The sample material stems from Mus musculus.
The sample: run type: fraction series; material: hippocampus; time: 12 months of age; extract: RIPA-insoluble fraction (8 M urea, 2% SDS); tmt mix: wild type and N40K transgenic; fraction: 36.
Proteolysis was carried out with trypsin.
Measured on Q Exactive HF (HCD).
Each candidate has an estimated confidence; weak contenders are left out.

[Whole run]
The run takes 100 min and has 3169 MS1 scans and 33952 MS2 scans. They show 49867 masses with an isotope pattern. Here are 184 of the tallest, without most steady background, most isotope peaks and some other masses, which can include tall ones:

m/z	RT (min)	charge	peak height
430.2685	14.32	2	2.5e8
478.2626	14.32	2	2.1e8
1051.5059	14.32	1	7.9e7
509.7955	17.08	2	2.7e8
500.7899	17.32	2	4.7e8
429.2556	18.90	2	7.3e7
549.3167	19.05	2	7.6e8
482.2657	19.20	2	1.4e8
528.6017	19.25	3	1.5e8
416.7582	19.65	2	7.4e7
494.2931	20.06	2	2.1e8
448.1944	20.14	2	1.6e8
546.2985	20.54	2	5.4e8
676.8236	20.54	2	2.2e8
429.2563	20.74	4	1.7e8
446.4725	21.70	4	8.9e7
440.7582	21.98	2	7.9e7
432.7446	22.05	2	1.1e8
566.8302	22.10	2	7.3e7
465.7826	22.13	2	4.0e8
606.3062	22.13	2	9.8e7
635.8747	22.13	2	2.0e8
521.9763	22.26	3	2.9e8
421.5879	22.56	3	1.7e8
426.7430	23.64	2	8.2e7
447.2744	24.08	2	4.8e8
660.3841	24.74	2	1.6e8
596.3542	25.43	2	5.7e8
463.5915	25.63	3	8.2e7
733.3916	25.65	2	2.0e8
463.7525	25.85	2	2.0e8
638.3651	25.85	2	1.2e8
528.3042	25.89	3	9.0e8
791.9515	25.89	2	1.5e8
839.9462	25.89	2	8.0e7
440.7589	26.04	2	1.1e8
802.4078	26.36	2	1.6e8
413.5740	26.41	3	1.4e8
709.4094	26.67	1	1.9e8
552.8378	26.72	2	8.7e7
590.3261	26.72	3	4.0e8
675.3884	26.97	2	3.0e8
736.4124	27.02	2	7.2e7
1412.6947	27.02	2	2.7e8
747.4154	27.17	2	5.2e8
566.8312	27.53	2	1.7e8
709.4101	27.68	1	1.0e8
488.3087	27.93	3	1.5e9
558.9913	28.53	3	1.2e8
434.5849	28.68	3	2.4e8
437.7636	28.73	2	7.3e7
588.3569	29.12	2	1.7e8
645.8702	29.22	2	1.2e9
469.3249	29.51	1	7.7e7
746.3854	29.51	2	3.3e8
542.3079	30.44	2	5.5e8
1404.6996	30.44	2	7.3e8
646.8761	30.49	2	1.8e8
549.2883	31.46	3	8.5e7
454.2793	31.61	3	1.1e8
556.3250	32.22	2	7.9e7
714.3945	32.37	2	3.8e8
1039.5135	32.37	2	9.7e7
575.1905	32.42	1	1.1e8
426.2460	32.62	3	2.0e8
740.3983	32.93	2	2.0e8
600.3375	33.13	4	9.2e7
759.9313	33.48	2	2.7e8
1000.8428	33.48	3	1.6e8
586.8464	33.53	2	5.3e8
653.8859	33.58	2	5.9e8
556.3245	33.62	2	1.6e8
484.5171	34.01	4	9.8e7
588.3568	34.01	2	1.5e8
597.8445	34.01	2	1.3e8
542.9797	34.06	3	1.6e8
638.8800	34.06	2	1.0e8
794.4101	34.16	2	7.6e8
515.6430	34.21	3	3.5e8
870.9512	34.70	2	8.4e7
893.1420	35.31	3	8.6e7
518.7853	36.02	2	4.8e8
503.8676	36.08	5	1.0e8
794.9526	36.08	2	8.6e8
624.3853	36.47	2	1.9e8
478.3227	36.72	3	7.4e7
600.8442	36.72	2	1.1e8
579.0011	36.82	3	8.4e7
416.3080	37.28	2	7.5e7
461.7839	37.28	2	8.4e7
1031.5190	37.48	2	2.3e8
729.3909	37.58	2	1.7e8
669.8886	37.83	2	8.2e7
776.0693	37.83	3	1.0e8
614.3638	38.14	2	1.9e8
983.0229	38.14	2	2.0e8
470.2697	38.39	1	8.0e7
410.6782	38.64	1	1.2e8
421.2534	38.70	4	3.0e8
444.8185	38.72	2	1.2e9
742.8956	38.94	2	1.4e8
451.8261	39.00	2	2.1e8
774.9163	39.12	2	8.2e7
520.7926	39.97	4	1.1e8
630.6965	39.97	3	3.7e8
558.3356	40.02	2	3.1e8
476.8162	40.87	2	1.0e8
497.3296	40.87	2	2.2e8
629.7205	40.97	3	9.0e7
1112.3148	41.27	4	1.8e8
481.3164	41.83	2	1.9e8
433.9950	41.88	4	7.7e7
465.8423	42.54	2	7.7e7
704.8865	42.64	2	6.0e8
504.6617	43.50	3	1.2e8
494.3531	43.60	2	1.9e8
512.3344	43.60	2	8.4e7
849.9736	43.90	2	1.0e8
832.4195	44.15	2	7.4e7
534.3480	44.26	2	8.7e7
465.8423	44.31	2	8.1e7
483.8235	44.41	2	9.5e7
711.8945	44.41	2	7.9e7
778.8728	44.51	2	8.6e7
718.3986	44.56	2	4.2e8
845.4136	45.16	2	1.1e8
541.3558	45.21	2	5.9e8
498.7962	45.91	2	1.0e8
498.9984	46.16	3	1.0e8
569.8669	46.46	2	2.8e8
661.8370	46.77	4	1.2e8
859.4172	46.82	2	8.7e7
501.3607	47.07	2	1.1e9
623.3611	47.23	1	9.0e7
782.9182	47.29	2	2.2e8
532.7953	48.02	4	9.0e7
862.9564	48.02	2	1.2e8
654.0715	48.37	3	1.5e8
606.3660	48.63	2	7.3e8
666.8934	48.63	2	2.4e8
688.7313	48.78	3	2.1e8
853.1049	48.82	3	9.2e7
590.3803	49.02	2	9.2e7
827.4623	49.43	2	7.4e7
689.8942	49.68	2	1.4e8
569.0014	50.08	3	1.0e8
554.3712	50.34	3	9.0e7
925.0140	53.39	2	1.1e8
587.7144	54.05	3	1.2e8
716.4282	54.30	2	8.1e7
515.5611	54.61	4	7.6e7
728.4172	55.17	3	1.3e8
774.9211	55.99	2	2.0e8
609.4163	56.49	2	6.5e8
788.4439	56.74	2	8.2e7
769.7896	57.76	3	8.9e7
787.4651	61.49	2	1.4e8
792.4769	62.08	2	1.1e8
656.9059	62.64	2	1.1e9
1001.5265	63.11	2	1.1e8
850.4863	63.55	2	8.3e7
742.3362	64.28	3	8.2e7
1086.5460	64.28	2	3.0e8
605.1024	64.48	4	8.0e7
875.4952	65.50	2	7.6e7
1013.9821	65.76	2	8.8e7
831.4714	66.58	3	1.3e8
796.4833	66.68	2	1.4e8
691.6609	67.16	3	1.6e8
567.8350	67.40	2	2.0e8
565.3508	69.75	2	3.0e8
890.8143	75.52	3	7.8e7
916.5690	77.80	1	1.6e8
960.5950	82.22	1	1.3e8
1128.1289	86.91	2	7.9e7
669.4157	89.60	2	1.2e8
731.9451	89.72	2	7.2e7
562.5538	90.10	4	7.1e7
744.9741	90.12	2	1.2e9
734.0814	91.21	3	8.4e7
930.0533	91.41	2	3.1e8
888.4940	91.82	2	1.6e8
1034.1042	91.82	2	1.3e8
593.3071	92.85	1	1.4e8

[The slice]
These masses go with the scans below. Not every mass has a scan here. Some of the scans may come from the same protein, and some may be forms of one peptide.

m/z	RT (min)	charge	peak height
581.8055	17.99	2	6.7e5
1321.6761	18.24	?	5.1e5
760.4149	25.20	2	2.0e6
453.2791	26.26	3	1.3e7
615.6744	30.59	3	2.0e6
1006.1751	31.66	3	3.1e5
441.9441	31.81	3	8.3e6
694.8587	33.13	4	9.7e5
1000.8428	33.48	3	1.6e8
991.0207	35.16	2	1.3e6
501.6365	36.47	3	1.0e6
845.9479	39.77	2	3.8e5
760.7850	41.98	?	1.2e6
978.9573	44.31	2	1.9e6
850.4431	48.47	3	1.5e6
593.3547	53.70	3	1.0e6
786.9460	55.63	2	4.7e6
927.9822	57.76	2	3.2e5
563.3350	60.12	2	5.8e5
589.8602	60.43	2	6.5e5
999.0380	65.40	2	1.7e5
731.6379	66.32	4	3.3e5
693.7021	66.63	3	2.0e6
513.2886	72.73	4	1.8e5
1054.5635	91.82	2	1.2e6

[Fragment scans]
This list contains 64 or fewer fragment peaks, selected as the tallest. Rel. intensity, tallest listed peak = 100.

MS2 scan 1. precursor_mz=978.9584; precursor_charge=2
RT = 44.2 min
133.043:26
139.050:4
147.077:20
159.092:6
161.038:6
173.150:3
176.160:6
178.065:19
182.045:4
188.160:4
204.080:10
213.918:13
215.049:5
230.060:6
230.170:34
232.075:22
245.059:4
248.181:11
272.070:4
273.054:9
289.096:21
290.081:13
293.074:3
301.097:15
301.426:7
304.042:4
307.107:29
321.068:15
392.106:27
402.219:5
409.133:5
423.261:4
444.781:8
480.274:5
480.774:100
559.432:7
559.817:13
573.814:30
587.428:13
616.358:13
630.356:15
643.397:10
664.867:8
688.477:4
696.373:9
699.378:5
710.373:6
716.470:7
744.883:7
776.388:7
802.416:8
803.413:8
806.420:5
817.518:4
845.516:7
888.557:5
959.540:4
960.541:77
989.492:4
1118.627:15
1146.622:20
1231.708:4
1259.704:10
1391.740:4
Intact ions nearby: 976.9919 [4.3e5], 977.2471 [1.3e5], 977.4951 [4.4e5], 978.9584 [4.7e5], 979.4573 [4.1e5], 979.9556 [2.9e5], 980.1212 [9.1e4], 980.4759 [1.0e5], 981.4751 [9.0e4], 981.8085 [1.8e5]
Peak identities:
147.077	y1+ +Q
307.107	y2+ +C[Carbamidomethyl]
587.428	b1+ +[TMT6plex]-K[TMT6plex]
716.470	b2+ +E
845.516	b3+ +E
960.541	b4+ +D
1146.622	b5+ +W
573.814	b5++
1259.704	b6+ +I
630.356	b6++
710.373	b7++ +C[Carbamidomethyl]
289.096	y2-H2O+
290.081	y2-NH3+
559.432	a1+
688.477	a2+
817.518	a3+
1118.627	a5+
1231.708	a6+
392.106	int(C[Carbamidomethyl]C[Carbamidomethyl]A)
133.043	imm(C(cam))
159.092	imm(W)
230.170	intact tag
Top candidate: [TMT6plex]-K[TMT6plex]EEDWIC[Carbamidomethyl]C[Carbamidomethyl]AC[Carbamidomethyl]Q
Chance of being right: 99%
Protein: Myelin-associated oligodendrocyte basic protein (Mobp, Q9D2P8)

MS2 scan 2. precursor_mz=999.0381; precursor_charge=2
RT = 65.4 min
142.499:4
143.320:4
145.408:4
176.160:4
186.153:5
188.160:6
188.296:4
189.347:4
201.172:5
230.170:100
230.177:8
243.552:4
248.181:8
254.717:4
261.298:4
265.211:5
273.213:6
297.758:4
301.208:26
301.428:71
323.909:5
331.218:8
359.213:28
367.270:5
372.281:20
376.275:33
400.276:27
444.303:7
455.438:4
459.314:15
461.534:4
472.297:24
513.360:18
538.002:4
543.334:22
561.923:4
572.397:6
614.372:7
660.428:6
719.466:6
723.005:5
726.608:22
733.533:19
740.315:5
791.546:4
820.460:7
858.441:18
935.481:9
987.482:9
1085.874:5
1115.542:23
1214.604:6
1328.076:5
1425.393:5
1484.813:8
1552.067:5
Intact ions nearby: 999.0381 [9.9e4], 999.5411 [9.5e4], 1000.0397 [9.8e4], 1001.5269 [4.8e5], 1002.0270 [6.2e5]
Peak identities:
376.275	y1+ +K[TMT6plex]
359.213	b1+ +[TMT6plex]-E
472.297	b2+ +L
543.334	b3+ +A
614.372	b4+ +A
858.441	b6+ +ED
987.482	b7+ +E
1115.542	b8+ +Q
1214.604	b9+ +V
459.314	y2-CH4SO+
572.397	y3-CH4SO+
719.466	y4-CH4SO+
331.218	a1+
444.303	a2+
230.170	intact tag
Top candidate: [TMT6plex]-ELAAEDEQVFLM[Oxidation]K[TMT6plex]
Chance of being right: 99%
Protein: Cytoplasmic dynein 1 light intermediate chain 2 (Dync1li2, Q6PDL0)

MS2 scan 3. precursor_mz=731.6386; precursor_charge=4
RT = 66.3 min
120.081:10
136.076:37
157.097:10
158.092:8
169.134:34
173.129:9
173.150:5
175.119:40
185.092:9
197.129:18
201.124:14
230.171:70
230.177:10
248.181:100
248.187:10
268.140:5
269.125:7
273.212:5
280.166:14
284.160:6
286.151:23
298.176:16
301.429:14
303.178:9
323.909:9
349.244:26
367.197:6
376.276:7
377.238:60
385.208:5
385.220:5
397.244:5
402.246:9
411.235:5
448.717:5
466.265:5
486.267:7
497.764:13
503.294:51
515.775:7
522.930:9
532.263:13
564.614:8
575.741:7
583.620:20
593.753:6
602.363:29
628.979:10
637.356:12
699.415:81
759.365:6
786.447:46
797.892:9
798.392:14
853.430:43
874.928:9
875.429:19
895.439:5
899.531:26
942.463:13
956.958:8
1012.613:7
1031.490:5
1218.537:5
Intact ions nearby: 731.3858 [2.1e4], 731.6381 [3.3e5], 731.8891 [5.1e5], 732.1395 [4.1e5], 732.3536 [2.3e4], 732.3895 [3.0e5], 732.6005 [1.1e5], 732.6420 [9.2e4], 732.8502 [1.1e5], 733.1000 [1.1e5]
Peak identities:
175.119	y1+ +R
303.178	y2+ +Q
402.246	y3+ +V
503.294	y4+ +T
602.363	y5+ +V
699.415	y6+ +P
786.447	y7+ +S
899.531	y8+ +L
1012.613	y9+ +L
158.092	y1-NH3+
286.151	y2-NH3+
385.220	y3-NH3+
486.267	y4-NH3+
157.097	int(SP-CO)
169.134	int(PV-CO)
173.129	int(LS-CO)
185.092	int(SP)
197.129	int(PV)
201.124	int(LS)
269.125	int(NPG)
280.166	int(LSP-H2O)
284.160	int(SPV)
298.176	int(LSP)
385.208	int(SPVT)
397.244	int(LSPV)
120.081	imm(F)
136.076	imm(Y)
230.171	intact tag
Top candidate: TK[TMT6plex]FPYTDHC[Carbamidomethyl]TNPGYLLSPVTVQR
Chance of being right: 90%
Protein: Phosphatidylinositol 4-phosphate 3-kinase C2 domain-containing subunit alpha (Pik3c2a, Q61194)

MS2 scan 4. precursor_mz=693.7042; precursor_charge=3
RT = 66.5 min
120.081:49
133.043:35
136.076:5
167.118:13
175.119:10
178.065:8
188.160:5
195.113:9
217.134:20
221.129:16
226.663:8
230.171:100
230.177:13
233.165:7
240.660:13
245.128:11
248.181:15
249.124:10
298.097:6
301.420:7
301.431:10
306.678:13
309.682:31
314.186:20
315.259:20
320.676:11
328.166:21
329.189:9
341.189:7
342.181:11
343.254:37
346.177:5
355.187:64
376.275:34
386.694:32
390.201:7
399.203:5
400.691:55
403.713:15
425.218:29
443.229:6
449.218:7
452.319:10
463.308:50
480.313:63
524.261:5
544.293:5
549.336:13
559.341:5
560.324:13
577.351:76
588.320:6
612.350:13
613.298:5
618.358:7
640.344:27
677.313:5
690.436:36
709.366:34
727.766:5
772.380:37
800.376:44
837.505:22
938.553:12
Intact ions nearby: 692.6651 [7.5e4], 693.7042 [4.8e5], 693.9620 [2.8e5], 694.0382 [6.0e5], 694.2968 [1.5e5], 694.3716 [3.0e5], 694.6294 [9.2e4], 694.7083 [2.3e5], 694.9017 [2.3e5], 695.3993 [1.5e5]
Peak identities:
376.275	y1+ +K[TMT6plex]
463.308	y2+ +S
577.351	y3+ +N
690.436	y4+ +L
837.505	y5+ +F
938.553	y6+ +T
343.254	b1+ +[TMT6plex]-I
480.313	b2+ +H
240.660	b2++
640.344	b3+ +C[Carbamidomethyl]
320.676	b3++
800.376	b4+ +C[Carbamidomethyl]
400.691	b4++
449.218	b5++ +P
559.341	y3-H2O+
560.324	y3-NH3+
315.259	a1+
452.319	a2+
612.350	a3+
772.380	a4+
167.118	int(PP-CO)
195.113	int(PP)
217.134	int(PF-CO)
221.129	int(FT-CO)
245.128	int(PF)
249.124	int(FT)
298.097	int(HC[Carbamidomethyl])
328.166	int(PFT-H2O)
342.181	int(PPF)
346.177	int(PFT)
443.229	int(PPFT)
120.081	imm(F)
133.043	imm(C(cam))
230.171	intact tag
Top candidate: [TMT6plex]-IHC[Carbamidomethyl]C[Carbamidomethyl]PPFTFLNSK[TMT6plex]
Chance of being right: 99%
Protein: Myelin-associated oligodendrocyte basic protein (Mobp, Q9D2P8)

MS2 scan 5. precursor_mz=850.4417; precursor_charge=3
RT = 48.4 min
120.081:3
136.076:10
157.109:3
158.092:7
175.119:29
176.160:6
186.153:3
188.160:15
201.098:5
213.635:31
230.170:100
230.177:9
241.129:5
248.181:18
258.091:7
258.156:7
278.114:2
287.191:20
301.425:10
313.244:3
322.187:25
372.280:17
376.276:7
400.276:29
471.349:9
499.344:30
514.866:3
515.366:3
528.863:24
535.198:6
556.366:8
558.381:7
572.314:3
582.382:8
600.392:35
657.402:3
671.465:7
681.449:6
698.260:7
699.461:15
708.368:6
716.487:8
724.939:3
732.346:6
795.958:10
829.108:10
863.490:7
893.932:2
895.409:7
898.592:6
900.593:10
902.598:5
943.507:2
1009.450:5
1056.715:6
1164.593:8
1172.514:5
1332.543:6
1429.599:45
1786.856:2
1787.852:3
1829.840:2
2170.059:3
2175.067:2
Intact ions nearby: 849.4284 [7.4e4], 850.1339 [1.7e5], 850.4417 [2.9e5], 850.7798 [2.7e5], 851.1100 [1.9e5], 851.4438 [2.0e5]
Peak identities:
175.119	y1+ +R
287.191	b1+ +[TMT6plex]-G
400.276	b2+ +L
499.344	b3+ +V
600.392	b4+ +T
699.461	b5+ +V
1056.715	b6+ +K[TMT6plex]
528.863	b6++
657.402	b8++ +PC[Carbamidomethyl]
795.958	b10++ +YN
157.109	y1-H2O+
158.092	y1-NH3+
258.156	y2-CH4SO+
572.314	y5-CH4SO+
732.346	y6-CH4SO+
895.409	y7-CH4SO+
1009.450	y8-CH4SO+
1172.514	y9-CH4SO+
1332.543	y10-CH4SO+
1429.599	y11-CH4SO+
1786.856	y12-CH4SO+
582.382	b4-H2O+
681.449	b5-H2O+
372.280	a2+
471.349	a3+
671.465	a5+
829.108	precursor-CH4SO+++
535.198	int(PC[Carbamidomethyl]YN)
558.381	int(TVK[TMT6plex])
698.260	int(PC[Carbamidomethyl]YNY)
136.076	imm(Y)
230.170	intact tag
1787.852	y12-CH4SO+ isotope
Top candidate: [TMT6plex]-GLVTVK[TMT6plex]PC[Carbamidomethyl]YNYC[Carbamidomethyl]SNIM[Oxidation]R
Chance of being right: 99%
Protein: Glypican-4 (Gpc4, P51655)

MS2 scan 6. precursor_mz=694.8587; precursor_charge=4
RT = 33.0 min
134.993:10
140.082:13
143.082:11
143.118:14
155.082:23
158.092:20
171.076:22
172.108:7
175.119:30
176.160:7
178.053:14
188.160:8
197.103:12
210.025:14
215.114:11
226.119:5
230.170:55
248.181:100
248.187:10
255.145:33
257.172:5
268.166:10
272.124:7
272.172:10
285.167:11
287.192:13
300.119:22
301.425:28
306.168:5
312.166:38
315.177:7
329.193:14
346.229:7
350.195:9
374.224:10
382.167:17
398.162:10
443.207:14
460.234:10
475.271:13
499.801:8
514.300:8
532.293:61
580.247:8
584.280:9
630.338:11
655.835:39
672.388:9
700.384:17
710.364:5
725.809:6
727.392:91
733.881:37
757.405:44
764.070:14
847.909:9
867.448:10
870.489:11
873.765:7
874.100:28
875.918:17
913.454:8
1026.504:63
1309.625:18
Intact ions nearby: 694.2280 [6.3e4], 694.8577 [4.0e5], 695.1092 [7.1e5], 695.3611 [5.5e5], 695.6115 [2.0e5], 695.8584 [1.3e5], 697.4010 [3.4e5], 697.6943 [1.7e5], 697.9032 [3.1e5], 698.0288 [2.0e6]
Peak identities:
175.119	y1+ +R
272.172	y2+ +P
329.193	y3+ +G
460.234	y4+ +M
630.338	y6+ +GL
727.392	y7+ +P
913.454	y9+ +GE
1026.504	y10+ +P[Oxidation]
655.835	y13++ +AGR
875.918	y18++
584.280	y18+++
287.192	b1+ +[TMT6plex]-G
374.224	b2+ +S
475.271	b3+ +T
532.293	b4+ +G
700.384	b6+ +PA
757.405	b7+ +G
870.489	b8+ +I
733.881	b14++
158.092	y1-NH3+
255.145	y2-NH3+
312.166	y3-NH3+
443.207	y4-NH3+
710.364	y7-NH3+
867.448	b17-NH3++
346.229	a2+
672.388	a6+
143.082	int(P[Oxidation]G-CO)
155.082	int(GP)
171.076	int(P[Oxidation]G)
226.119	int(GPA)
268.166	int(PGL)
285.167	int(AGR)
300.119	int(P[Oxidation]GE)
230.170	intact tag
Top candidate: [TMT6plex]-GSTGPAGIRGPNGDAGRP[Oxidation]GEPGLMGPR
Chance of being right: 99%
Protein: Collagen alpha-2(I) chain (Col1a2, Q01149)

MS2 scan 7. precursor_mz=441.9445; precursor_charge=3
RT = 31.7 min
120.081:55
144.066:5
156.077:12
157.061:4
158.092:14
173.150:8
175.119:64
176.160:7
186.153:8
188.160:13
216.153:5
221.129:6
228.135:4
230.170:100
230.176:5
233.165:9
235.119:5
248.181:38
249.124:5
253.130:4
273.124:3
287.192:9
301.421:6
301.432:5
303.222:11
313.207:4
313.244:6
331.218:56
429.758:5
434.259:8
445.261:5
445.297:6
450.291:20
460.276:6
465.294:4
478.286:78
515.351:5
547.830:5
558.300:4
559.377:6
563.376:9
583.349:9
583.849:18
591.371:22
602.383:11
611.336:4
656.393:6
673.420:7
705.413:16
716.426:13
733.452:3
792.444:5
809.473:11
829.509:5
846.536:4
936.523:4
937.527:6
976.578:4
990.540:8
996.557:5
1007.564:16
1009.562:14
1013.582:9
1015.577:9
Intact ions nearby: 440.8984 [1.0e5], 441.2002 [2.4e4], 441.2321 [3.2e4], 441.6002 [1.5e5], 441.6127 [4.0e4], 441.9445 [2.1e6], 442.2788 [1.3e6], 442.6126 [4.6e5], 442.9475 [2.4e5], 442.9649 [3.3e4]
Peak identities:
175.119	y1+ +R
733.452	y4+ +NSK[TMT6plex]
846.536	y5+ +L
331.218	b1+ +[TMT6plex]-T
478.286	b2+ +F
591.371	b3+ +L
705.413	b4+ +N
792.444	b5+ +S
158.092	y1-NH3+
515.351	y2-NH3+
602.383	y3-NH3+
716.426	y4-NH3+
829.509	y5-NH3+
976.578	y6-NH3+
460.276	b2-H2O+
303.222	a1+
450.291	a2+
563.376	a3+
228.135	int(LN)
445.297	int(SK[TMT6plex])
120.081	imm(F)
230.170	intact tag
Top candidate: [TMT6plex]-TFLNSK[TMT6plex]R
Chance of being right: 99%
Protein: Myelin-associated oligodendrocyte basic protein (Mobp, Q9D2P8)

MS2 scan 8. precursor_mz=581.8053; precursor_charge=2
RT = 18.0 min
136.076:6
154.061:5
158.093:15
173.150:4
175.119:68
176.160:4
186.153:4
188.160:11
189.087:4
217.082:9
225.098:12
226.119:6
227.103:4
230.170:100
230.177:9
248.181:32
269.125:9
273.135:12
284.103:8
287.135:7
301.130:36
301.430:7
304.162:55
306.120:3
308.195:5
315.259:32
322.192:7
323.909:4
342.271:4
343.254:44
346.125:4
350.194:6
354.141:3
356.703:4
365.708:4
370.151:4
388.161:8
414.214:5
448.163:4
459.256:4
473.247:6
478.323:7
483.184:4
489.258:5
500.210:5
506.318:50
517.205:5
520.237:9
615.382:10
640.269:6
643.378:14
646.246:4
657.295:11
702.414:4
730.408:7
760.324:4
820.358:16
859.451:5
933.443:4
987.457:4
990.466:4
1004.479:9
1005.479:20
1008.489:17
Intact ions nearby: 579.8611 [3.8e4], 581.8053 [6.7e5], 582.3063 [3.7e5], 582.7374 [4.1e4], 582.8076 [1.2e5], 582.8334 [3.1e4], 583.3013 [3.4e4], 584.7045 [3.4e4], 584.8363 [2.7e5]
Peak identities:
175.119	y1+ +R
304.162	y2+ +E
520.237	y4+ +SE
657.295	y5+ +H
820.358	y6+ +Y
343.254	b1+ +[TMT6plex]-I
506.318	b2+ +Y
643.378	b3+ +H
730.408	b4+ +S
365.708	b4++
859.451	b5+ +E
158.093	y1-NH3+
287.135	y2-NH3+
640.269	y5-NH3+
356.703	b4-H2O++
315.259	a1+
478.323	a2+
615.382	a3+
702.414	a4+
189.087	int(SE-CO)
217.082	int(SE)
225.098	int(HS)
273.135	int(YH-CO)
301.130	int(YH)
346.125	int(SEE)
354.141	int(HSE)
370.151	int(YHS-H2O)
388.161	int(YHS)
483.184	int(HSEE)
517.205	int(YHSE)
136.076	imm(Y)
230.170	intact tag
Top candidate: [TMT6plex]-IYHSEER
Chance of being right: 99%
Protein: Secretogranin-1 (Chgb, P16014)

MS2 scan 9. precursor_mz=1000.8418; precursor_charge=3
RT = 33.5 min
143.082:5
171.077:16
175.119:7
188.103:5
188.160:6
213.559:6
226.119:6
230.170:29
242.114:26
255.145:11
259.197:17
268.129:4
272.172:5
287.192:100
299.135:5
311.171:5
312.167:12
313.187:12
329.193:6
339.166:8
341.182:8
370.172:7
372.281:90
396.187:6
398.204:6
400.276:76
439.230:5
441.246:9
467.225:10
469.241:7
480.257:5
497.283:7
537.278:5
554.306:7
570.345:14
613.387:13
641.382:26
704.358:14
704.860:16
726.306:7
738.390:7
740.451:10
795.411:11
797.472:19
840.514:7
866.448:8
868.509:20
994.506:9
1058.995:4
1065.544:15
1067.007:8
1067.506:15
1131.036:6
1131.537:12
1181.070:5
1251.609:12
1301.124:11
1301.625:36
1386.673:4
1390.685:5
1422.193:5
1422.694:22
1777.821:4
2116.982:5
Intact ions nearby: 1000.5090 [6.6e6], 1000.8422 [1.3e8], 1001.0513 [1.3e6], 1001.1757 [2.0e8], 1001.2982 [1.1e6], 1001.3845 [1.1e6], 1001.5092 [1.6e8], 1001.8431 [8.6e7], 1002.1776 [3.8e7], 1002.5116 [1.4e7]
Peak identities:
175.119	y1+ +R
272.172	y2+ +P
329.193	y3+ +G
497.283	y5+ +PA
554.306	y6+ +G
738.390	y8+ +PS
795.411	y9+ +G
866.448	y10+ +A
994.506	y12+ +GA
1065.544	y13+ +A
1251.609	y15+ +GE
704.358	y16++ +R
1067.007	y25++
1131.036	y27++ +GA
287.192	b1+ +[TMT6plex]-G
400.276	b2+ +I
570.345	b4+ +P[Oxidation]G
641.382	b5+ +A
740.451	b6+ +V
797.472	b7+ +G
868.509	b8+ +A
255.145	y2-NH3+
312.167	y3-NH3+
480.257	y5-NH3+
537.278	y6-NH3+
1390.685	y16-NH3+
1777.821	y21-NH3+
259.197	a1+
372.281	a2+
613.387	a5+
840.514	a8+
143.082	int(AA)
171.077	int(P[Oxidation]G)
226.119	int(GPA)
242.114	int(P[Oxidation]GA)
268.129	int(P[Oxidation]GP)
299.135	int(GAP[Oxidation]G)
339.166	int(AP[Oxidation]GP)
341.182	int(P[Oxidation]GAV)
396.187	int(P[Oxidation]GPAG)
398.204	int(P[Oxidation]GAVG)
467.225	int(P[Oxidation]GPAGA)
469.241	int(P[Oxidation]GAVGA)
230.170	intact tag
704.860	y16++ isotope
1067.506	y25++ isotope
1131.537	y27++ isotope
Top candidate: [TMT6plex]-GIP[Oxidation]GAVGAP[Oxidation]GPAGASGDRGEAGAAGPSGPAGPR
Chance of being right: 70%
Alternatives: [TMT6plex]-GIP[Oxidation]GAVGAPGP[Oxidation]AGASGDRGEAGAAGPSGPAGPR - 5%; other - 25%
Protein: Collagen alpha-2(I) chain (Col1a2, Q01149), if the peptide is right

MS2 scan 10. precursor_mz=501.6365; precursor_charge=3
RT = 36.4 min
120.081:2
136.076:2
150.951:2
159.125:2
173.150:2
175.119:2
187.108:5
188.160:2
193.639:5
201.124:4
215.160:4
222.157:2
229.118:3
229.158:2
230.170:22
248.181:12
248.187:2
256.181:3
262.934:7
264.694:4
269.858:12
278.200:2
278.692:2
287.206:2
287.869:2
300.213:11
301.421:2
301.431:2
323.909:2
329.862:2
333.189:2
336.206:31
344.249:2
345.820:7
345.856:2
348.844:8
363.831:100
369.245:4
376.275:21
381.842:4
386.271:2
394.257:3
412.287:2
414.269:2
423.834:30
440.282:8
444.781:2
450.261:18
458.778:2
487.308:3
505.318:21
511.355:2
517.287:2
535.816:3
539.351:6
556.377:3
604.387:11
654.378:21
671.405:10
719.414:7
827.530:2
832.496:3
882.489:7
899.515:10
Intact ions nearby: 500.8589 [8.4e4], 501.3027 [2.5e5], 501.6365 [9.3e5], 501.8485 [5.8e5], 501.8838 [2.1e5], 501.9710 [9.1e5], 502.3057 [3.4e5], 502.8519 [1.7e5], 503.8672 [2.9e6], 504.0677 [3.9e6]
Peak identities:
376.275	y1+ +K[TMT6plex]
505.318	y2+ +E
604.387	y3+ +V
719.414	y4+ +D
832.496	y5+ +I
386.271	b1+ +[TMT6plex]-R
193.639	b1++
229.158	b2++ +A
556.377	b3+ +V
278.692	b3++
671.405	b4+ +D
336.206	b4++
899.515	b6+ +ID
450.261	b6++
487.308	y2-H2O+
440.282	b2-NH3+
539.351	b3-NH3+
654.378	b4-NH3+
882.489	b6-NH3+
230.170	intact tag
Top candidate: [TMT6plex]-RAVDIDVEK[TMT6plex]
Chance of being right: 99%
Protein: Phosphatidylinositol 4-phosphate 3-kinase C2 domain-containing subunit alpha (Pik3c2a, Q61194)

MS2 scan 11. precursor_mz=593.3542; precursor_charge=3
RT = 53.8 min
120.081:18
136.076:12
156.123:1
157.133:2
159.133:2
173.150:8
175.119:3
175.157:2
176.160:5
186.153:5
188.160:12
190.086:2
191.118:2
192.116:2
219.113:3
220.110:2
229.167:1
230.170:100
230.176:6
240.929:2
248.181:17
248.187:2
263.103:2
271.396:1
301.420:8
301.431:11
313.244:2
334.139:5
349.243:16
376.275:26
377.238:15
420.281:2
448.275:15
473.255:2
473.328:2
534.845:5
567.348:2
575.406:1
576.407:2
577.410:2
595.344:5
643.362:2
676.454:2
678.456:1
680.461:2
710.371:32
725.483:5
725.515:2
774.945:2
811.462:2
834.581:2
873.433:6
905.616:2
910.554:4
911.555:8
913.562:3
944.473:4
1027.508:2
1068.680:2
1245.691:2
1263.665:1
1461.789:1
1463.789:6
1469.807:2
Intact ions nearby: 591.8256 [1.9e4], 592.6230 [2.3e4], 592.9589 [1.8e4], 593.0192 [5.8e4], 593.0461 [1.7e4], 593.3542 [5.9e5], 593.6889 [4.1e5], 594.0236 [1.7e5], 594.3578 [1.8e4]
Peak identities:
376.275	y1+ +K[TMT6plex]
834.581	y3+ +TK[TMT6plex]
905.616	y4+ +A
1068.680	y5+ +Y
534.845	y5++
377.238	b1+ +[TMT6plex]-F
448.275	b2+ +A
595.344	b3+ +F
710.371	b4+ +D
873.433	b5+ +Y
944.473	b6+ +A
1027.508	b7-H2O+
349.243	a1+
420.281	a2+
567.348	a3+
334.139	int(AFD)
120.081	imm(F)
136.076	imm(Y)
230.170	intact tag
Top candidate: [TMT6plex]-FAFDYATK[TMT6plex]K[TMT6plex]
Chance of being right: 99%
Protein: Isocitrate dehydrogenase [NAD] subunit, mitochondrial (Idh3b, Q91VA7)

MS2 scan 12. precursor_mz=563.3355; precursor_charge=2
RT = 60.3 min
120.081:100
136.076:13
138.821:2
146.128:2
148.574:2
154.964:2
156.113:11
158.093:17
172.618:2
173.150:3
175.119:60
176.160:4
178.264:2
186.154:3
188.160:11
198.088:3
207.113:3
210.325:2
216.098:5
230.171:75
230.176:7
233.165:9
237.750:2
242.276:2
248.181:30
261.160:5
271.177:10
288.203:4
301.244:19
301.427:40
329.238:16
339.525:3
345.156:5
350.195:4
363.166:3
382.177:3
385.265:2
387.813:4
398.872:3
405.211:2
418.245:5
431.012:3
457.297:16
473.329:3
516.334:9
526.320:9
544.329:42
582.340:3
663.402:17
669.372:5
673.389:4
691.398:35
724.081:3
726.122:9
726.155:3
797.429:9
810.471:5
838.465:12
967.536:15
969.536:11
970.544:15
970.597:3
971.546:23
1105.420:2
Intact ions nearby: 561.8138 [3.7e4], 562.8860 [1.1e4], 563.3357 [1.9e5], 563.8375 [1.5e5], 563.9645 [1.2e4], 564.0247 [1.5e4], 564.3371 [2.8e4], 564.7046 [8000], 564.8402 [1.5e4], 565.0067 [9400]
Peak identities:
175.119	y1+ +R
288.203	y2+ +L
582.340	y4+ +FF
669.372	y5+ +S
797.429	y6+ +Q
329.238	b1+ +[TMT6plex]-V
457.297	b2+ +Q
544.329	b3+ +S
691.398	b4+ +F
838.465	b5+ +F
158.093	y1-NH3+
271.177	y2-NH3+
418.245	y3-NH3+
526.320	b3-H2O+
673.389	b4-H2O+
301.244	a1+
516.334	a3+
663.402	a4+
810.471	a5+
198.088	int(QS-H2O)
216.098	int(QS)
233.165	int(FL-CO)
261.160	int(FL)
345.156	int(QSF-H2O)
363.166	int(QSF)
382.177	int(SFF)
120.081	imm(F)
230.171	intact tag
Top candidate: [TMT6plex]-VQSFFLR
Chance of being right: 99%
Protein: Phosphatidylinositol 4-phosphate 3-kinase C2 domain-containing subunit alpha (Pik3c2a, Q61194)

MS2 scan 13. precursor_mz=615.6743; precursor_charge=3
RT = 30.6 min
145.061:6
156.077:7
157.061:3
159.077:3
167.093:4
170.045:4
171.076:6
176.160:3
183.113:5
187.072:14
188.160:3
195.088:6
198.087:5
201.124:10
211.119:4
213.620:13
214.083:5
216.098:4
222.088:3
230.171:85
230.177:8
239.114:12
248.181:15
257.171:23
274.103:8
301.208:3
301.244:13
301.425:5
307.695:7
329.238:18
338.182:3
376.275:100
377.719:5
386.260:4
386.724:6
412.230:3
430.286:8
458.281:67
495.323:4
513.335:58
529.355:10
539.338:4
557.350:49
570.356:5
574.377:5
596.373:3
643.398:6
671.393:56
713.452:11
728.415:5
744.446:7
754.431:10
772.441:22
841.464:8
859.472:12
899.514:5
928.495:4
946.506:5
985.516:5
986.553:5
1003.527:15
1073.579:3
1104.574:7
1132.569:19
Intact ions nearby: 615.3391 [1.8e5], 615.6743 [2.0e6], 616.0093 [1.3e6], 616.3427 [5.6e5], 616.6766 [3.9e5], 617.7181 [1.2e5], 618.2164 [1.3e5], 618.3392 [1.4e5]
Peak identities:
376.275	y1+ +K[TMT6plex]
513.335	y2+ +H
257.171	y2++
307.695	y3++ +T
713.452	y4+ +V
899.514	y6+ +GE
986.553	y7+ +S
1073.579	y8+ +S
329.238	b1+ +[TMT6plex]-V
458.281	b2+ +E
557.350	b3+ +V
671.393	b4+ +N
772.441	b5+ +T
859.472	b6+ +S
946.506	b7+ +S
1003.527	b8+ +G
1132.569	b9+ +E
495.323	y2-H2O+
596.373	y3-H2O+
539.338	b3-H2O+
754.431	b5-H2O+
841.464	b6-H2O+
928.495	b7-H2O+
985.516	b8-H2O+
301.244	a1+
430.286	a2+
529.355	a3+
643.398	a4+
744.446	a5+
1104.574	a9+
145.061	int(SG)
159.077	int(GE-CO)
183.113	int(VT-H2O)
187.072	int(GE)
198.087	int(NT-H2O)
201.124	int(VT)
211.119	int(TH-CO)
216.098	int(NT)
239.114	int(TH)
274.103	int(SGE)
338.182	int(VTH)
230.171	intact tag
Top candidate: [TMT6plex]-VEVNTSSGEVTHK[TMT6plex]
Chance of being right: 99%
Protein: PH-interacting protein (Phip, Q8VDD9)

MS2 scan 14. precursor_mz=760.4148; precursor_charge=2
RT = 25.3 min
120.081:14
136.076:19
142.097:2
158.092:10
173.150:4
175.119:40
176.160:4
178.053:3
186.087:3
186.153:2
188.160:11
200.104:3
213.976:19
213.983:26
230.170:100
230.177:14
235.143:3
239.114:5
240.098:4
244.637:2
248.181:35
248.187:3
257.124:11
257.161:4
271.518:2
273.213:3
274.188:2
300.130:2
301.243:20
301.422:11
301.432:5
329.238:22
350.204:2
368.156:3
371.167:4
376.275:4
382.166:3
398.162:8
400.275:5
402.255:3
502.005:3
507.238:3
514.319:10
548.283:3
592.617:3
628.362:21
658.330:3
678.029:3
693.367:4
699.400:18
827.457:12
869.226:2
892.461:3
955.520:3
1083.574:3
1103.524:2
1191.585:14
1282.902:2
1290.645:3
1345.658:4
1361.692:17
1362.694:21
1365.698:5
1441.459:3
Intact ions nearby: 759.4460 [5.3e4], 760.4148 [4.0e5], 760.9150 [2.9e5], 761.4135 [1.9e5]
Peak identities:
175.119	y1+ +R
274.188	y2+ +V
693.367	y5+ +QQY
892.461	y7+ +AQ
1191.585	y10+ +ANN
329.238	b1+ +[TMT6plex]-V
400.275	b2+ +A
514.319	b3+ +N
628.362	b4+ +N
699.400	b5+ +A
827.457	b6+ +Q
955.520	b7+ +Q
1083.574	b8+ +Q
158.092	y1-NH3+
257.161	y2-NH3+
548.283	y4-NH3+
1103.524	y9-NH3+
301.243	a1+
300.130	int(ANN)
371.167	int(ANNA)
136.076	imm(Y)
230.170	intact tag
Top candidate: [TMT6plex]-VANNAQQQYVR
Chance of being right: 99%
Protein: ATP-dependent RNA helicase DDX54 (Ddx54, Q8K4L0)

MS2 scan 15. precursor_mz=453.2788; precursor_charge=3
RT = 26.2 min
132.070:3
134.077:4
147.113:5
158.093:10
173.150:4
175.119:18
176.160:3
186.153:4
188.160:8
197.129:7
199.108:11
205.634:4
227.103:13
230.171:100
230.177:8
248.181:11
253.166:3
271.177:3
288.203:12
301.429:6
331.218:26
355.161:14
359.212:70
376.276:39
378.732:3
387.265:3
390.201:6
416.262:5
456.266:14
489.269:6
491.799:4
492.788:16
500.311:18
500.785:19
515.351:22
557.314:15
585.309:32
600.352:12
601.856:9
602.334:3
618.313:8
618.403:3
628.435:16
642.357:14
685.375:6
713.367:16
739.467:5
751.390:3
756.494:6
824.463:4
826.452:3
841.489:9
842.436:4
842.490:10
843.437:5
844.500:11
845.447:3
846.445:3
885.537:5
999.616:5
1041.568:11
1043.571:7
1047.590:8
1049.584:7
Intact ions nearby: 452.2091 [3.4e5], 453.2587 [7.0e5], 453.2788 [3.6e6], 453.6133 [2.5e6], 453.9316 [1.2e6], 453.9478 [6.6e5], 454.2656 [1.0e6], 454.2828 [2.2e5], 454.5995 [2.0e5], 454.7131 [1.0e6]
Peak identities:
376.276	y1+ +K[TMT6plex]
387.265	y4++ +QLR
999.616	y6+ +PE
500.311	y6++
359.212	b1+ +[TMT6plex]-E
456.266	b2+ +P
585.309	b3+ +E
713.367	b4+ +Q
826.452	b5+ +L
515.351	y2-NH3+
628.435	y3-NH3+
756.494	y4-NH3+
885.537	y5-NH3+
491.799	y6-NH3++
331.218	a1+
557.314	a3+
685.375	a4+
355.161	int(PEQ)
230.171	intact tag
Top candidate: [TMT6plex]-EPEQLRK[TMT6plex]
Chance of being right: 85%
Alternatives: other - 15%
Protein: Heterogeneous nuclear ribonucleoprotein A1 (Hnrnpa1, P49312) (or a close relative)

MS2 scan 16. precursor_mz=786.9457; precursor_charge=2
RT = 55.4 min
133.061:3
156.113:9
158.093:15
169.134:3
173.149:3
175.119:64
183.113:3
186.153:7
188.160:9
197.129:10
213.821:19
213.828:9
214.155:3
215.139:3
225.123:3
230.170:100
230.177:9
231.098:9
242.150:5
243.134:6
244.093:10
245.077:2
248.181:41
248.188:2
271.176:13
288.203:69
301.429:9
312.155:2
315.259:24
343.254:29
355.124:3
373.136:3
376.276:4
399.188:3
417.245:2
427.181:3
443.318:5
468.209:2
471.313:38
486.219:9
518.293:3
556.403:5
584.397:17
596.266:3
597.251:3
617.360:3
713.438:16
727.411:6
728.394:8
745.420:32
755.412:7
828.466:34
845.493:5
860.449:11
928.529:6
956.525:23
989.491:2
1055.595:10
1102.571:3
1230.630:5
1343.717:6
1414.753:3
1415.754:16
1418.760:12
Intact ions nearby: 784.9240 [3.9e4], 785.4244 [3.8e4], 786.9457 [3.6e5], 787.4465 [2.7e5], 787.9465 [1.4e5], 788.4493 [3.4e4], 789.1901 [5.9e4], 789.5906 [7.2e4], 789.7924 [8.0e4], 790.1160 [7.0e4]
Peak identities:
175.119	y1+ +R
288.203	y2+ +L
417.245	y3+ +E
518.293	y4+ +T
617.360	y5+ +V
745.420	y6+ +Q
860.449	y7+ +D
989.491	y8+ +E
1102.571	y9+ +L
1230.630	y10+ +Q
343.254	b1+ +[TMT6plex]-L
471.313	b2+ +Q
584.397	b3+ +L
713.438	b4+ +E
828.466	b5+ +D
956.525	b6+ +Q
1055.595	b7+ +V
158.093	y1-NH3+
271.176	y2-NH3+
727.411	y6-H2O+
728.394	y6-NH3+
315.259	a1+
443.318	a2+
556.403	a3+
928.529	a6+
214.155	int(QL-CO)
215.139	int(LE-CO)
225.123	int(LE-H2O)
231.098	int(TE)
242.150	int(QL)
243.134	int(LE)
244.093	int(DQ)
245.077	int(ED)
355.124	int(EDQ-H2O)
373.136	int(EDQ)
486.219	int(QLED)
230.170	intact tag
Top candidate: [TMT6plex]-LQLEDQVTELR
Chance of being right: 99%
Protein: Calcium-binding and coiled-coil domain-containing protein 1 (Calcoco1, Q8CGU1)

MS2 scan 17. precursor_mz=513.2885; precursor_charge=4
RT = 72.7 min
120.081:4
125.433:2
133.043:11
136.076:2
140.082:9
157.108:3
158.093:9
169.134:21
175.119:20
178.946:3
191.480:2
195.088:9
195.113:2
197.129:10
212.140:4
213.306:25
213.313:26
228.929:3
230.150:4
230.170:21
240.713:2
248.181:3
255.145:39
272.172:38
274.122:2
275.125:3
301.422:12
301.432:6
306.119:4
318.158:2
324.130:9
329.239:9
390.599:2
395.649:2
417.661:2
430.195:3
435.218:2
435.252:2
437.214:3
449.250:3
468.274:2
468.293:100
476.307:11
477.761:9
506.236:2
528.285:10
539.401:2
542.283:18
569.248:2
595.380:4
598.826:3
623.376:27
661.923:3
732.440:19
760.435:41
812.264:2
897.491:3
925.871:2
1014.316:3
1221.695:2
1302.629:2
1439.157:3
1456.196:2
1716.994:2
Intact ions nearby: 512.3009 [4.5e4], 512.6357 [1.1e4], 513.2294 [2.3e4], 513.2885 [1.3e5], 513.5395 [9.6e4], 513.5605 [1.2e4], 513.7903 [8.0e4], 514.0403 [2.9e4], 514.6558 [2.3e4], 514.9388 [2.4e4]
Peak identities:
175.119	y1+ +R
272.172	y2+ +P
468.293	y4+ +PV
329.239	b1+ +[TMT6plex]-V
476.307	b2+ +F
623.376	b3+ +F
760.435	b4+ +H
897.491	b5+ +H
449.250	b5++
477.761	b6++ +G
542.283	b7++ +E
598.826	b8++ +L
528.285	b11+++ +C[Carbamidomethyl]II
157.108	y1-H2O+
158.093	y1-NH3+
255.145	y2-NH3+
595.380	a3+
732.440	a4+
169.134	int(PV-CO)
195.088	int(HG)
197.129	int(PV)
274.122	int(LC[Carbamidomethyl])
275.125	int(HH)
306.119	int(HGE-H2O)
324.130	int(HGE)
437.214	int(HGEL)
120.081	imm(F)
133.043	imm(C(cam))
230.170	intact tag
Top candidate: [TMT6plex]-VFFHHGELC[Carbamidomethyl]IIPVPR
Chance of being right: 99%
Protein: Protein ecdysoneless homolog (Ecd, Q9CS74)

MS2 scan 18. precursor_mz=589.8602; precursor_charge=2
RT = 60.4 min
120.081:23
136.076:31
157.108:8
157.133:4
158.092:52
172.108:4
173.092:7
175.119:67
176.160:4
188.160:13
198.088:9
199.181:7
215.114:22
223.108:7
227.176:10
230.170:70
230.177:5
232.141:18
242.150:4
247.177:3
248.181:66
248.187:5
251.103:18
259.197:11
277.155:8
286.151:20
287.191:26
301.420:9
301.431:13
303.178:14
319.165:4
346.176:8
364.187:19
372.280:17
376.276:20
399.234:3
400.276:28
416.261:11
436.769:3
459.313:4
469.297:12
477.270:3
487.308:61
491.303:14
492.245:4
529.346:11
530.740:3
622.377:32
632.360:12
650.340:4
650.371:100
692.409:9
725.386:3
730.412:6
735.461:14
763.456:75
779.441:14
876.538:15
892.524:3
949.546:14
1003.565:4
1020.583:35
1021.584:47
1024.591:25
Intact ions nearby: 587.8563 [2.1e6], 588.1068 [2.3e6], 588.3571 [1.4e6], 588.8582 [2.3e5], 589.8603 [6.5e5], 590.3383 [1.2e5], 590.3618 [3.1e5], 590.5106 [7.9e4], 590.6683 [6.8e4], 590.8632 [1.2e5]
Peak identities:
175.119	y1+ +R
232.141	y2+ +G
303.178	y3+ +A
416.261	y4+ +L
529.346	y5+ +L
692.409	y6+ +Y
779.441	y7+ +S
892.524	y8+ +L
287.191	b1+ +[TMT6plex]-G
400.276	b2+ +L
487.308	b3+ +S
650.371	b4+ +Y
763.456	b5+ +L
876.538	b6+ +L
157.108	y1-H2O+
158.092	y1-NH3+
215.114	y2-NH3+
286.151	y3-NH3+
399.234	y4-NH3+
469.297	b3-H2O+
632.360	b4-H2O+
259.197	a1+
372.280	a2+
459.313	a3+
622.377	a4+
735.461	a5+
199.181	int(LL-CO)
223.108	int(SY-CO)
227.176	int(LL)
242.150	int(LAG)
251.103	int(SY)
277.155	int(YL)
346.176	int(LSY-H2O)
364.187	int(LSY)
477.270	int(LSYL)
136.076	imm(Y)
230.170	intact tag
Top candidate: [TMT6plex]-GLSYLLAGR
Chance of being right: 99%
Protein: Peroxisomal membrane protein PEX16 (Pex16, Q91XC9)

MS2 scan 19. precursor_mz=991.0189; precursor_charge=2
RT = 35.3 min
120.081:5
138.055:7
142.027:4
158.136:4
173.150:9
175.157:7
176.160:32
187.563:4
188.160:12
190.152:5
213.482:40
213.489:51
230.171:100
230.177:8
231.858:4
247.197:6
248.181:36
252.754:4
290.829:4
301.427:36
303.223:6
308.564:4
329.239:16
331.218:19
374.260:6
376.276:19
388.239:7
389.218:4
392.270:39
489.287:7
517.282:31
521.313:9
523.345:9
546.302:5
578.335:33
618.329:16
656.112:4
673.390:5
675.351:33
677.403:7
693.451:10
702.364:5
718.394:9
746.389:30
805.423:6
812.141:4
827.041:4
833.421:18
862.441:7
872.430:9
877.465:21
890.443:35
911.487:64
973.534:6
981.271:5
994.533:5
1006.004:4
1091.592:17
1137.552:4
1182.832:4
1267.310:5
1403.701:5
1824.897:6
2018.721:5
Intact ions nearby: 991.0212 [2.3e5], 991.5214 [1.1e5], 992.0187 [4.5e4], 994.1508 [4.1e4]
Peak identities: nothing assigned
Top candidate: not identified

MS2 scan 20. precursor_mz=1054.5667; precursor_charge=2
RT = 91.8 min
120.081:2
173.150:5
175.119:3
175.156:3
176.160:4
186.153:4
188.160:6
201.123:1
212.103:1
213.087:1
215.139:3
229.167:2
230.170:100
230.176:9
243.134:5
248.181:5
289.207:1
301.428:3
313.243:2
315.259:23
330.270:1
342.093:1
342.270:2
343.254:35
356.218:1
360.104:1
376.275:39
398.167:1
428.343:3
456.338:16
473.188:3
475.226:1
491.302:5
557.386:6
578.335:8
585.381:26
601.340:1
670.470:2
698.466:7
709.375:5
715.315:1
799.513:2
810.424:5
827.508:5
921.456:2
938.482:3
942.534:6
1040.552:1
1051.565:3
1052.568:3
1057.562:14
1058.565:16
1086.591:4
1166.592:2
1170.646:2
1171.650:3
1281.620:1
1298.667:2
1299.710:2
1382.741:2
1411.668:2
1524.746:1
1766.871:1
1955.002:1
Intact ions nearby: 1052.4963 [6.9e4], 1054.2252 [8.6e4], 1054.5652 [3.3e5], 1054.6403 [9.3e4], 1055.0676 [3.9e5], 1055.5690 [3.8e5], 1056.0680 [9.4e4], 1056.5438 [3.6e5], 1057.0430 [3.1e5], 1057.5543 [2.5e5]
Peak identities:
376.275	y1+ +K[TMT6plex]
491.302	y2+ +D
578.335	y3+ +S
709.375	y4+ +M
810.424	y5+ +T
938.482	y6+ +Q
1051.565	y7+ +I
1166.592	y8+ +D
1281.620	y9+ +D
343.254	b1+ +[TMT6plex]-I
456.338	b2+ +L
585.381	b3+ +E
698.466	b4+ +L
827.508	b5+ +E
942.534	b6+ +D
1057.562	b7+ +D
1170.646	b8+ +I
921.456	y6-NH3+
315.259	a1+
428.343	a2+
557.386	a3+
670.470	a4+
799.513	a5+
215.139	int(LE-CO)
243.134	int(LE)
342.093	int(EDD-H2O)
356.218	int(LEL)
360.104	int(EDD)
473.188	int(LEDD)
230.170	intact tag
1052.568	y7+ isotope
1058.565	b7+ isotope
Top candidate: [TMT6plex]-ILELEDDIQTMSDK[TMT6plex]
Chance of being right: 99%
Protein: Calcium-binding and coiled-coil domain-containing protein 1 (Calcoco1, Q8CGU1)

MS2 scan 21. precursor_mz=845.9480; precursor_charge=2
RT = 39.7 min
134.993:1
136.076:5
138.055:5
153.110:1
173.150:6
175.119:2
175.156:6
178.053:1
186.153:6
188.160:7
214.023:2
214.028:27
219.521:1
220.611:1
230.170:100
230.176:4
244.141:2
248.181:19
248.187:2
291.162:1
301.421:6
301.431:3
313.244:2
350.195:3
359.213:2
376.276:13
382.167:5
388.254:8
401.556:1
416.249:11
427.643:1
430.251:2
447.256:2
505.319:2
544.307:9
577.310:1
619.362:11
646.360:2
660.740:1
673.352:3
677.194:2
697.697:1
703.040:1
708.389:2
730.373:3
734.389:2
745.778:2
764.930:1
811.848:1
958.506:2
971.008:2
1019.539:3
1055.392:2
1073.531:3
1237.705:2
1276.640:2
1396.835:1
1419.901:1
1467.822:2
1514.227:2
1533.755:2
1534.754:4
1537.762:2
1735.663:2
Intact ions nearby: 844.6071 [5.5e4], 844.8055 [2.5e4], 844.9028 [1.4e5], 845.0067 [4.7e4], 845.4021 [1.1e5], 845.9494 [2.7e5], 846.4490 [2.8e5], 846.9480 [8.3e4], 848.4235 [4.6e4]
Peak identities:
376.276	y1+ +K[TMT6plex]
505.319	y2+ +E
619.362	y3+ +N
734.389	y4+ +D
416.249	b1+ +[TMT6plex]-W
544.307	b2+ +Q
673.352	b3+ +E
730.373	b4+ +G
388.254	a1+
230.170	intact tag
Top candidate: [TMT6plex]-WQEGLNDNEK[TMT6plex]
Chance of being right: 99%
Protein: Transcriptional regulator ATRX (Atrx, Q61687)

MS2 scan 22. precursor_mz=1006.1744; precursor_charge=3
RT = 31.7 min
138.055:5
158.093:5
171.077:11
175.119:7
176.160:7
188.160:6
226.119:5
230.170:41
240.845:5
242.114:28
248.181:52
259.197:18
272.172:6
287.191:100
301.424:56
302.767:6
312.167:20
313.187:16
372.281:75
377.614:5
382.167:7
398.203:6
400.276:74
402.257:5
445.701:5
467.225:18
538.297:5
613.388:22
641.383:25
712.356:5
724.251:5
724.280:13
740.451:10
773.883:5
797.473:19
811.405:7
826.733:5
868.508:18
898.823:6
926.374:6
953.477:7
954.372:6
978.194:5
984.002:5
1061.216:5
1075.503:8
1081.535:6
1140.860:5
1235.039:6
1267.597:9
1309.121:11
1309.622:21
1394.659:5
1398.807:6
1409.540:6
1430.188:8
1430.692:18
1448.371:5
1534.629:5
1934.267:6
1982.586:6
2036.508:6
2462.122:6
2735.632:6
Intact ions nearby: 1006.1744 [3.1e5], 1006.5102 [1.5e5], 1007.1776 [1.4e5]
Peak identities:
175.119	y1+ +R
272.172	y2+ +P
811.405	y9+
953.477	y11+ +AA
1081.535	y13+ +AG
1267.597	y15+ +GE
712.356	y16++ +R
287.191	b1+ +[TMT6plex]-G
400.276	b2+ +I
641.383	b5+ +P[Oxidation]GA
740.451	b6+ +V
797.473	b7+ +G
868.508	b8+ +A
158.093	y1-NH3+
312.167	y3-NH3+
259.197	a1+
372.281	a2+
613.388	a5+
171.077	int(P[Oxidation]G)
226.119	int(GPA)
242.114	int(P[Oxidation]GA)
398.203	int(P[Oxidation]GAVG)
467.225	int(P[Oxidation]GPAGA)
230.170	intact tag
Top candidate: [TMT6plex]-GIP[Oxidation]GAVGAP[Oxidation]GPAGASGDRGEAGAAGP[Oxidation]SGPAGPR
Chance of being right: 20%
Alternatives: [TMT6plex]-GIP[Oxidation]GAVGAP[Oxidation]GPAGASGDRGEAGAAGPSGP[Oxidation]AGPR - 20%; other - 60%
Protein: Collagen alpha-2(I) chain (Col1a2, Q01149), if the peptide is right

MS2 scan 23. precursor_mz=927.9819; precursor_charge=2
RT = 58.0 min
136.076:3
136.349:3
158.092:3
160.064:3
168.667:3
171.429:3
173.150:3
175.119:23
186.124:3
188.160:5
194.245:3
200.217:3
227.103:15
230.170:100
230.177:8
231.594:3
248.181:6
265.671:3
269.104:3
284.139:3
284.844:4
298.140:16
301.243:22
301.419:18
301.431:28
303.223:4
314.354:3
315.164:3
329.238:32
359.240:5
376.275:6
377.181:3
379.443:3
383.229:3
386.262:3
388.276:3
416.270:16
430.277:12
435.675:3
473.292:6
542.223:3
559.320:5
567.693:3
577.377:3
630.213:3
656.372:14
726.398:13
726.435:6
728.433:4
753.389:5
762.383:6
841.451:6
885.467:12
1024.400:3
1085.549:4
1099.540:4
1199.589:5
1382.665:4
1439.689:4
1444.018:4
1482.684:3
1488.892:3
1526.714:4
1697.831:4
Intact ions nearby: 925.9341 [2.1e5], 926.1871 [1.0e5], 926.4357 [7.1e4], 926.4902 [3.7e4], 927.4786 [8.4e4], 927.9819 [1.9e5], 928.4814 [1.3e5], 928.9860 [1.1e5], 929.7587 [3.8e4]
Peak identities:
175.119	y1+ +R
359.240	y3+ +LA
430.277	y4+ +A
559.320	y5+ +E
656.372	y6+ +P
841.451	y8+ +AN
1099.540	y10+ +EE
1382.665	y12+ +PW
1439.689	y13+ +G
1526.714	y14+ +S
329.238	b1+ +[TMT6plex]-V
416.270	b2+ +S
473.292	b3+ +G
885.467	b6+ +PWE
1085.549	b8+ +EA
1199.589	b9+ +N
158.092	y1-NH3+
753.389	y7-NH3+
301.243	a1+
388.276	a2+
298.140	int(PEA)
542.223	int(PWEE)
230.170	intact tag
Top candidate: [TMT6plex]-VSGPWEEANPEALAR
Chance of being right: 99%
Protein: Latent-transforming growth factor beta-binding protein 4 (Ltbp4, Q8K4G1)

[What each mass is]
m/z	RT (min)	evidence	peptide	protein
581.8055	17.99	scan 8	[TMT6plex]-IYHSEER	Chgb
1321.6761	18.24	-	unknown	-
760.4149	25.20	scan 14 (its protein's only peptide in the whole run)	[TMT6plex]-VANNAQQQYVR	Ddx54 (rests on one peptide)
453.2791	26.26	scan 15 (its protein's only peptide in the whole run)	[TMT6plex]-EPEQLRK[TMT6plex]	Hnrnpa1 (or a close relative) (rests on one peptide)
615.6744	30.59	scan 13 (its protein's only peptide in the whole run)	[TMT6plex]-VEVNTSSGEVTHK[TMT6plex]	Phip (rests on one peptide)
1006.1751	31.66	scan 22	[TMT6plex]-GIP[Oxidation]GAVGAP[Oxidation]GPAGASGDRGEAGAAGP[Oxidation]SGPAGPR (only a guess)	Col1a2, if the peptide is right
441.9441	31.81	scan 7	[TMT6plex]-TFLNSK[TMT6plex]R	Mobp
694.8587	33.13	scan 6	[TMT6plex]-GSTGPAGIRGPNGDAGRP[Oxidation]GEPGLMGPR	Col1a2
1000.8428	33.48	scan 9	[TMT6plex]-GIP[Oxidation]GAVGAP[Oxidation]GPAGASGDRGEAGAAGPSGPAGPR (uncertain)	Col1a2, if the peptide is right
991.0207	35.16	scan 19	unknown	-
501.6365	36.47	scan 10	[TMT6plex]-RAVDIDVEK[TMT6plex]	Pik3c2a
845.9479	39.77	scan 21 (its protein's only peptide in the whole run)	[TMT6plex]-WQEGLNDNEK[TMT6plex]	Atrx (rests on one peptide)
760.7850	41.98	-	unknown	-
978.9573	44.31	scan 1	[TMT6plex]-K[TMT6plex]EEDWIC[Carbamidomethyl]C[Carbamidomethyl]AC[Carbamidomethyl]Q	Mobp
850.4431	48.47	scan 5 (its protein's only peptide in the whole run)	[TMT6plex]-GLVTVK[TMT6plex]PC[Carbamidomethyl]YNYC[Carbamidomethyl]SNIM[Oxidation]R	Gpc4 (rests on one peptide)
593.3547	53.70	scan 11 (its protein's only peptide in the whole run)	[TMT6plex]-FAFDYATK[TMT6plex]K[TMT6plex]	Idh3b (rests on one peptide)
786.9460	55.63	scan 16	[TMT6plex]-LQLEDQVTELR	Calcoco1
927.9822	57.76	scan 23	[TMT6plex]-VSGPWEEANPEALAR	Ltbp4
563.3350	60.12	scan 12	[TMT6plex]-VQSFFLR	Pik3c2a
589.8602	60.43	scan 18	[TMT6plex]-GLSYLLAGR	Pex16
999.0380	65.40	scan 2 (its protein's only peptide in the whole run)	[TMT6plex]-ELAAEDEQVFLM[Oxidation]K[TMT6plex]	Dync1li2 (rests on one peptide)
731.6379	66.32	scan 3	TK[TMT6plex]FPYTDHC[Carbamidomethyl]TNPGYLLSPVTVQR	Pik3c2a
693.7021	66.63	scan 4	[TMT6plex]-IHC[Carbamidomethyl]C[Carbamidomethyl]PPFTFLNSK[TMT6plex]	Mobp
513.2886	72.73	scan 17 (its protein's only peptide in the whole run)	[TMT6plex]-VFFHHGELC[Carbamidomethyl]IIPVPR	Ecd (rests on one peptide)
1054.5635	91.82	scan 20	[TMT6plex]-ILELEDDIQTMSDK[TMT6plex]	Calcoco1

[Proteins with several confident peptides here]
- Scans 1, 4 and 7: 3 peptides of Myelin-associated oligodendrocyte basic protein (Mobp, Q9D2P8). These scans cover residues 24-37 and 56-66 of its 170 residues.
- Scans 3, 10 and 12: 3 peptides of Phosphatidylinositol 4-phosphate 3-kinase C2 domain-containing subunit alpha (Pik3c2a, Q61194). These scans cover residues 86-94, 394-416 and 1082-1088 of its 1686 residues.
- Scans 16 and 20: 2 peptides of Calcium-binding and coiled-coil domain-containing protein 1 (Calcoco1, Q8CGU1). These scans cover residues 168-178 and 230-243 of its 691 residues.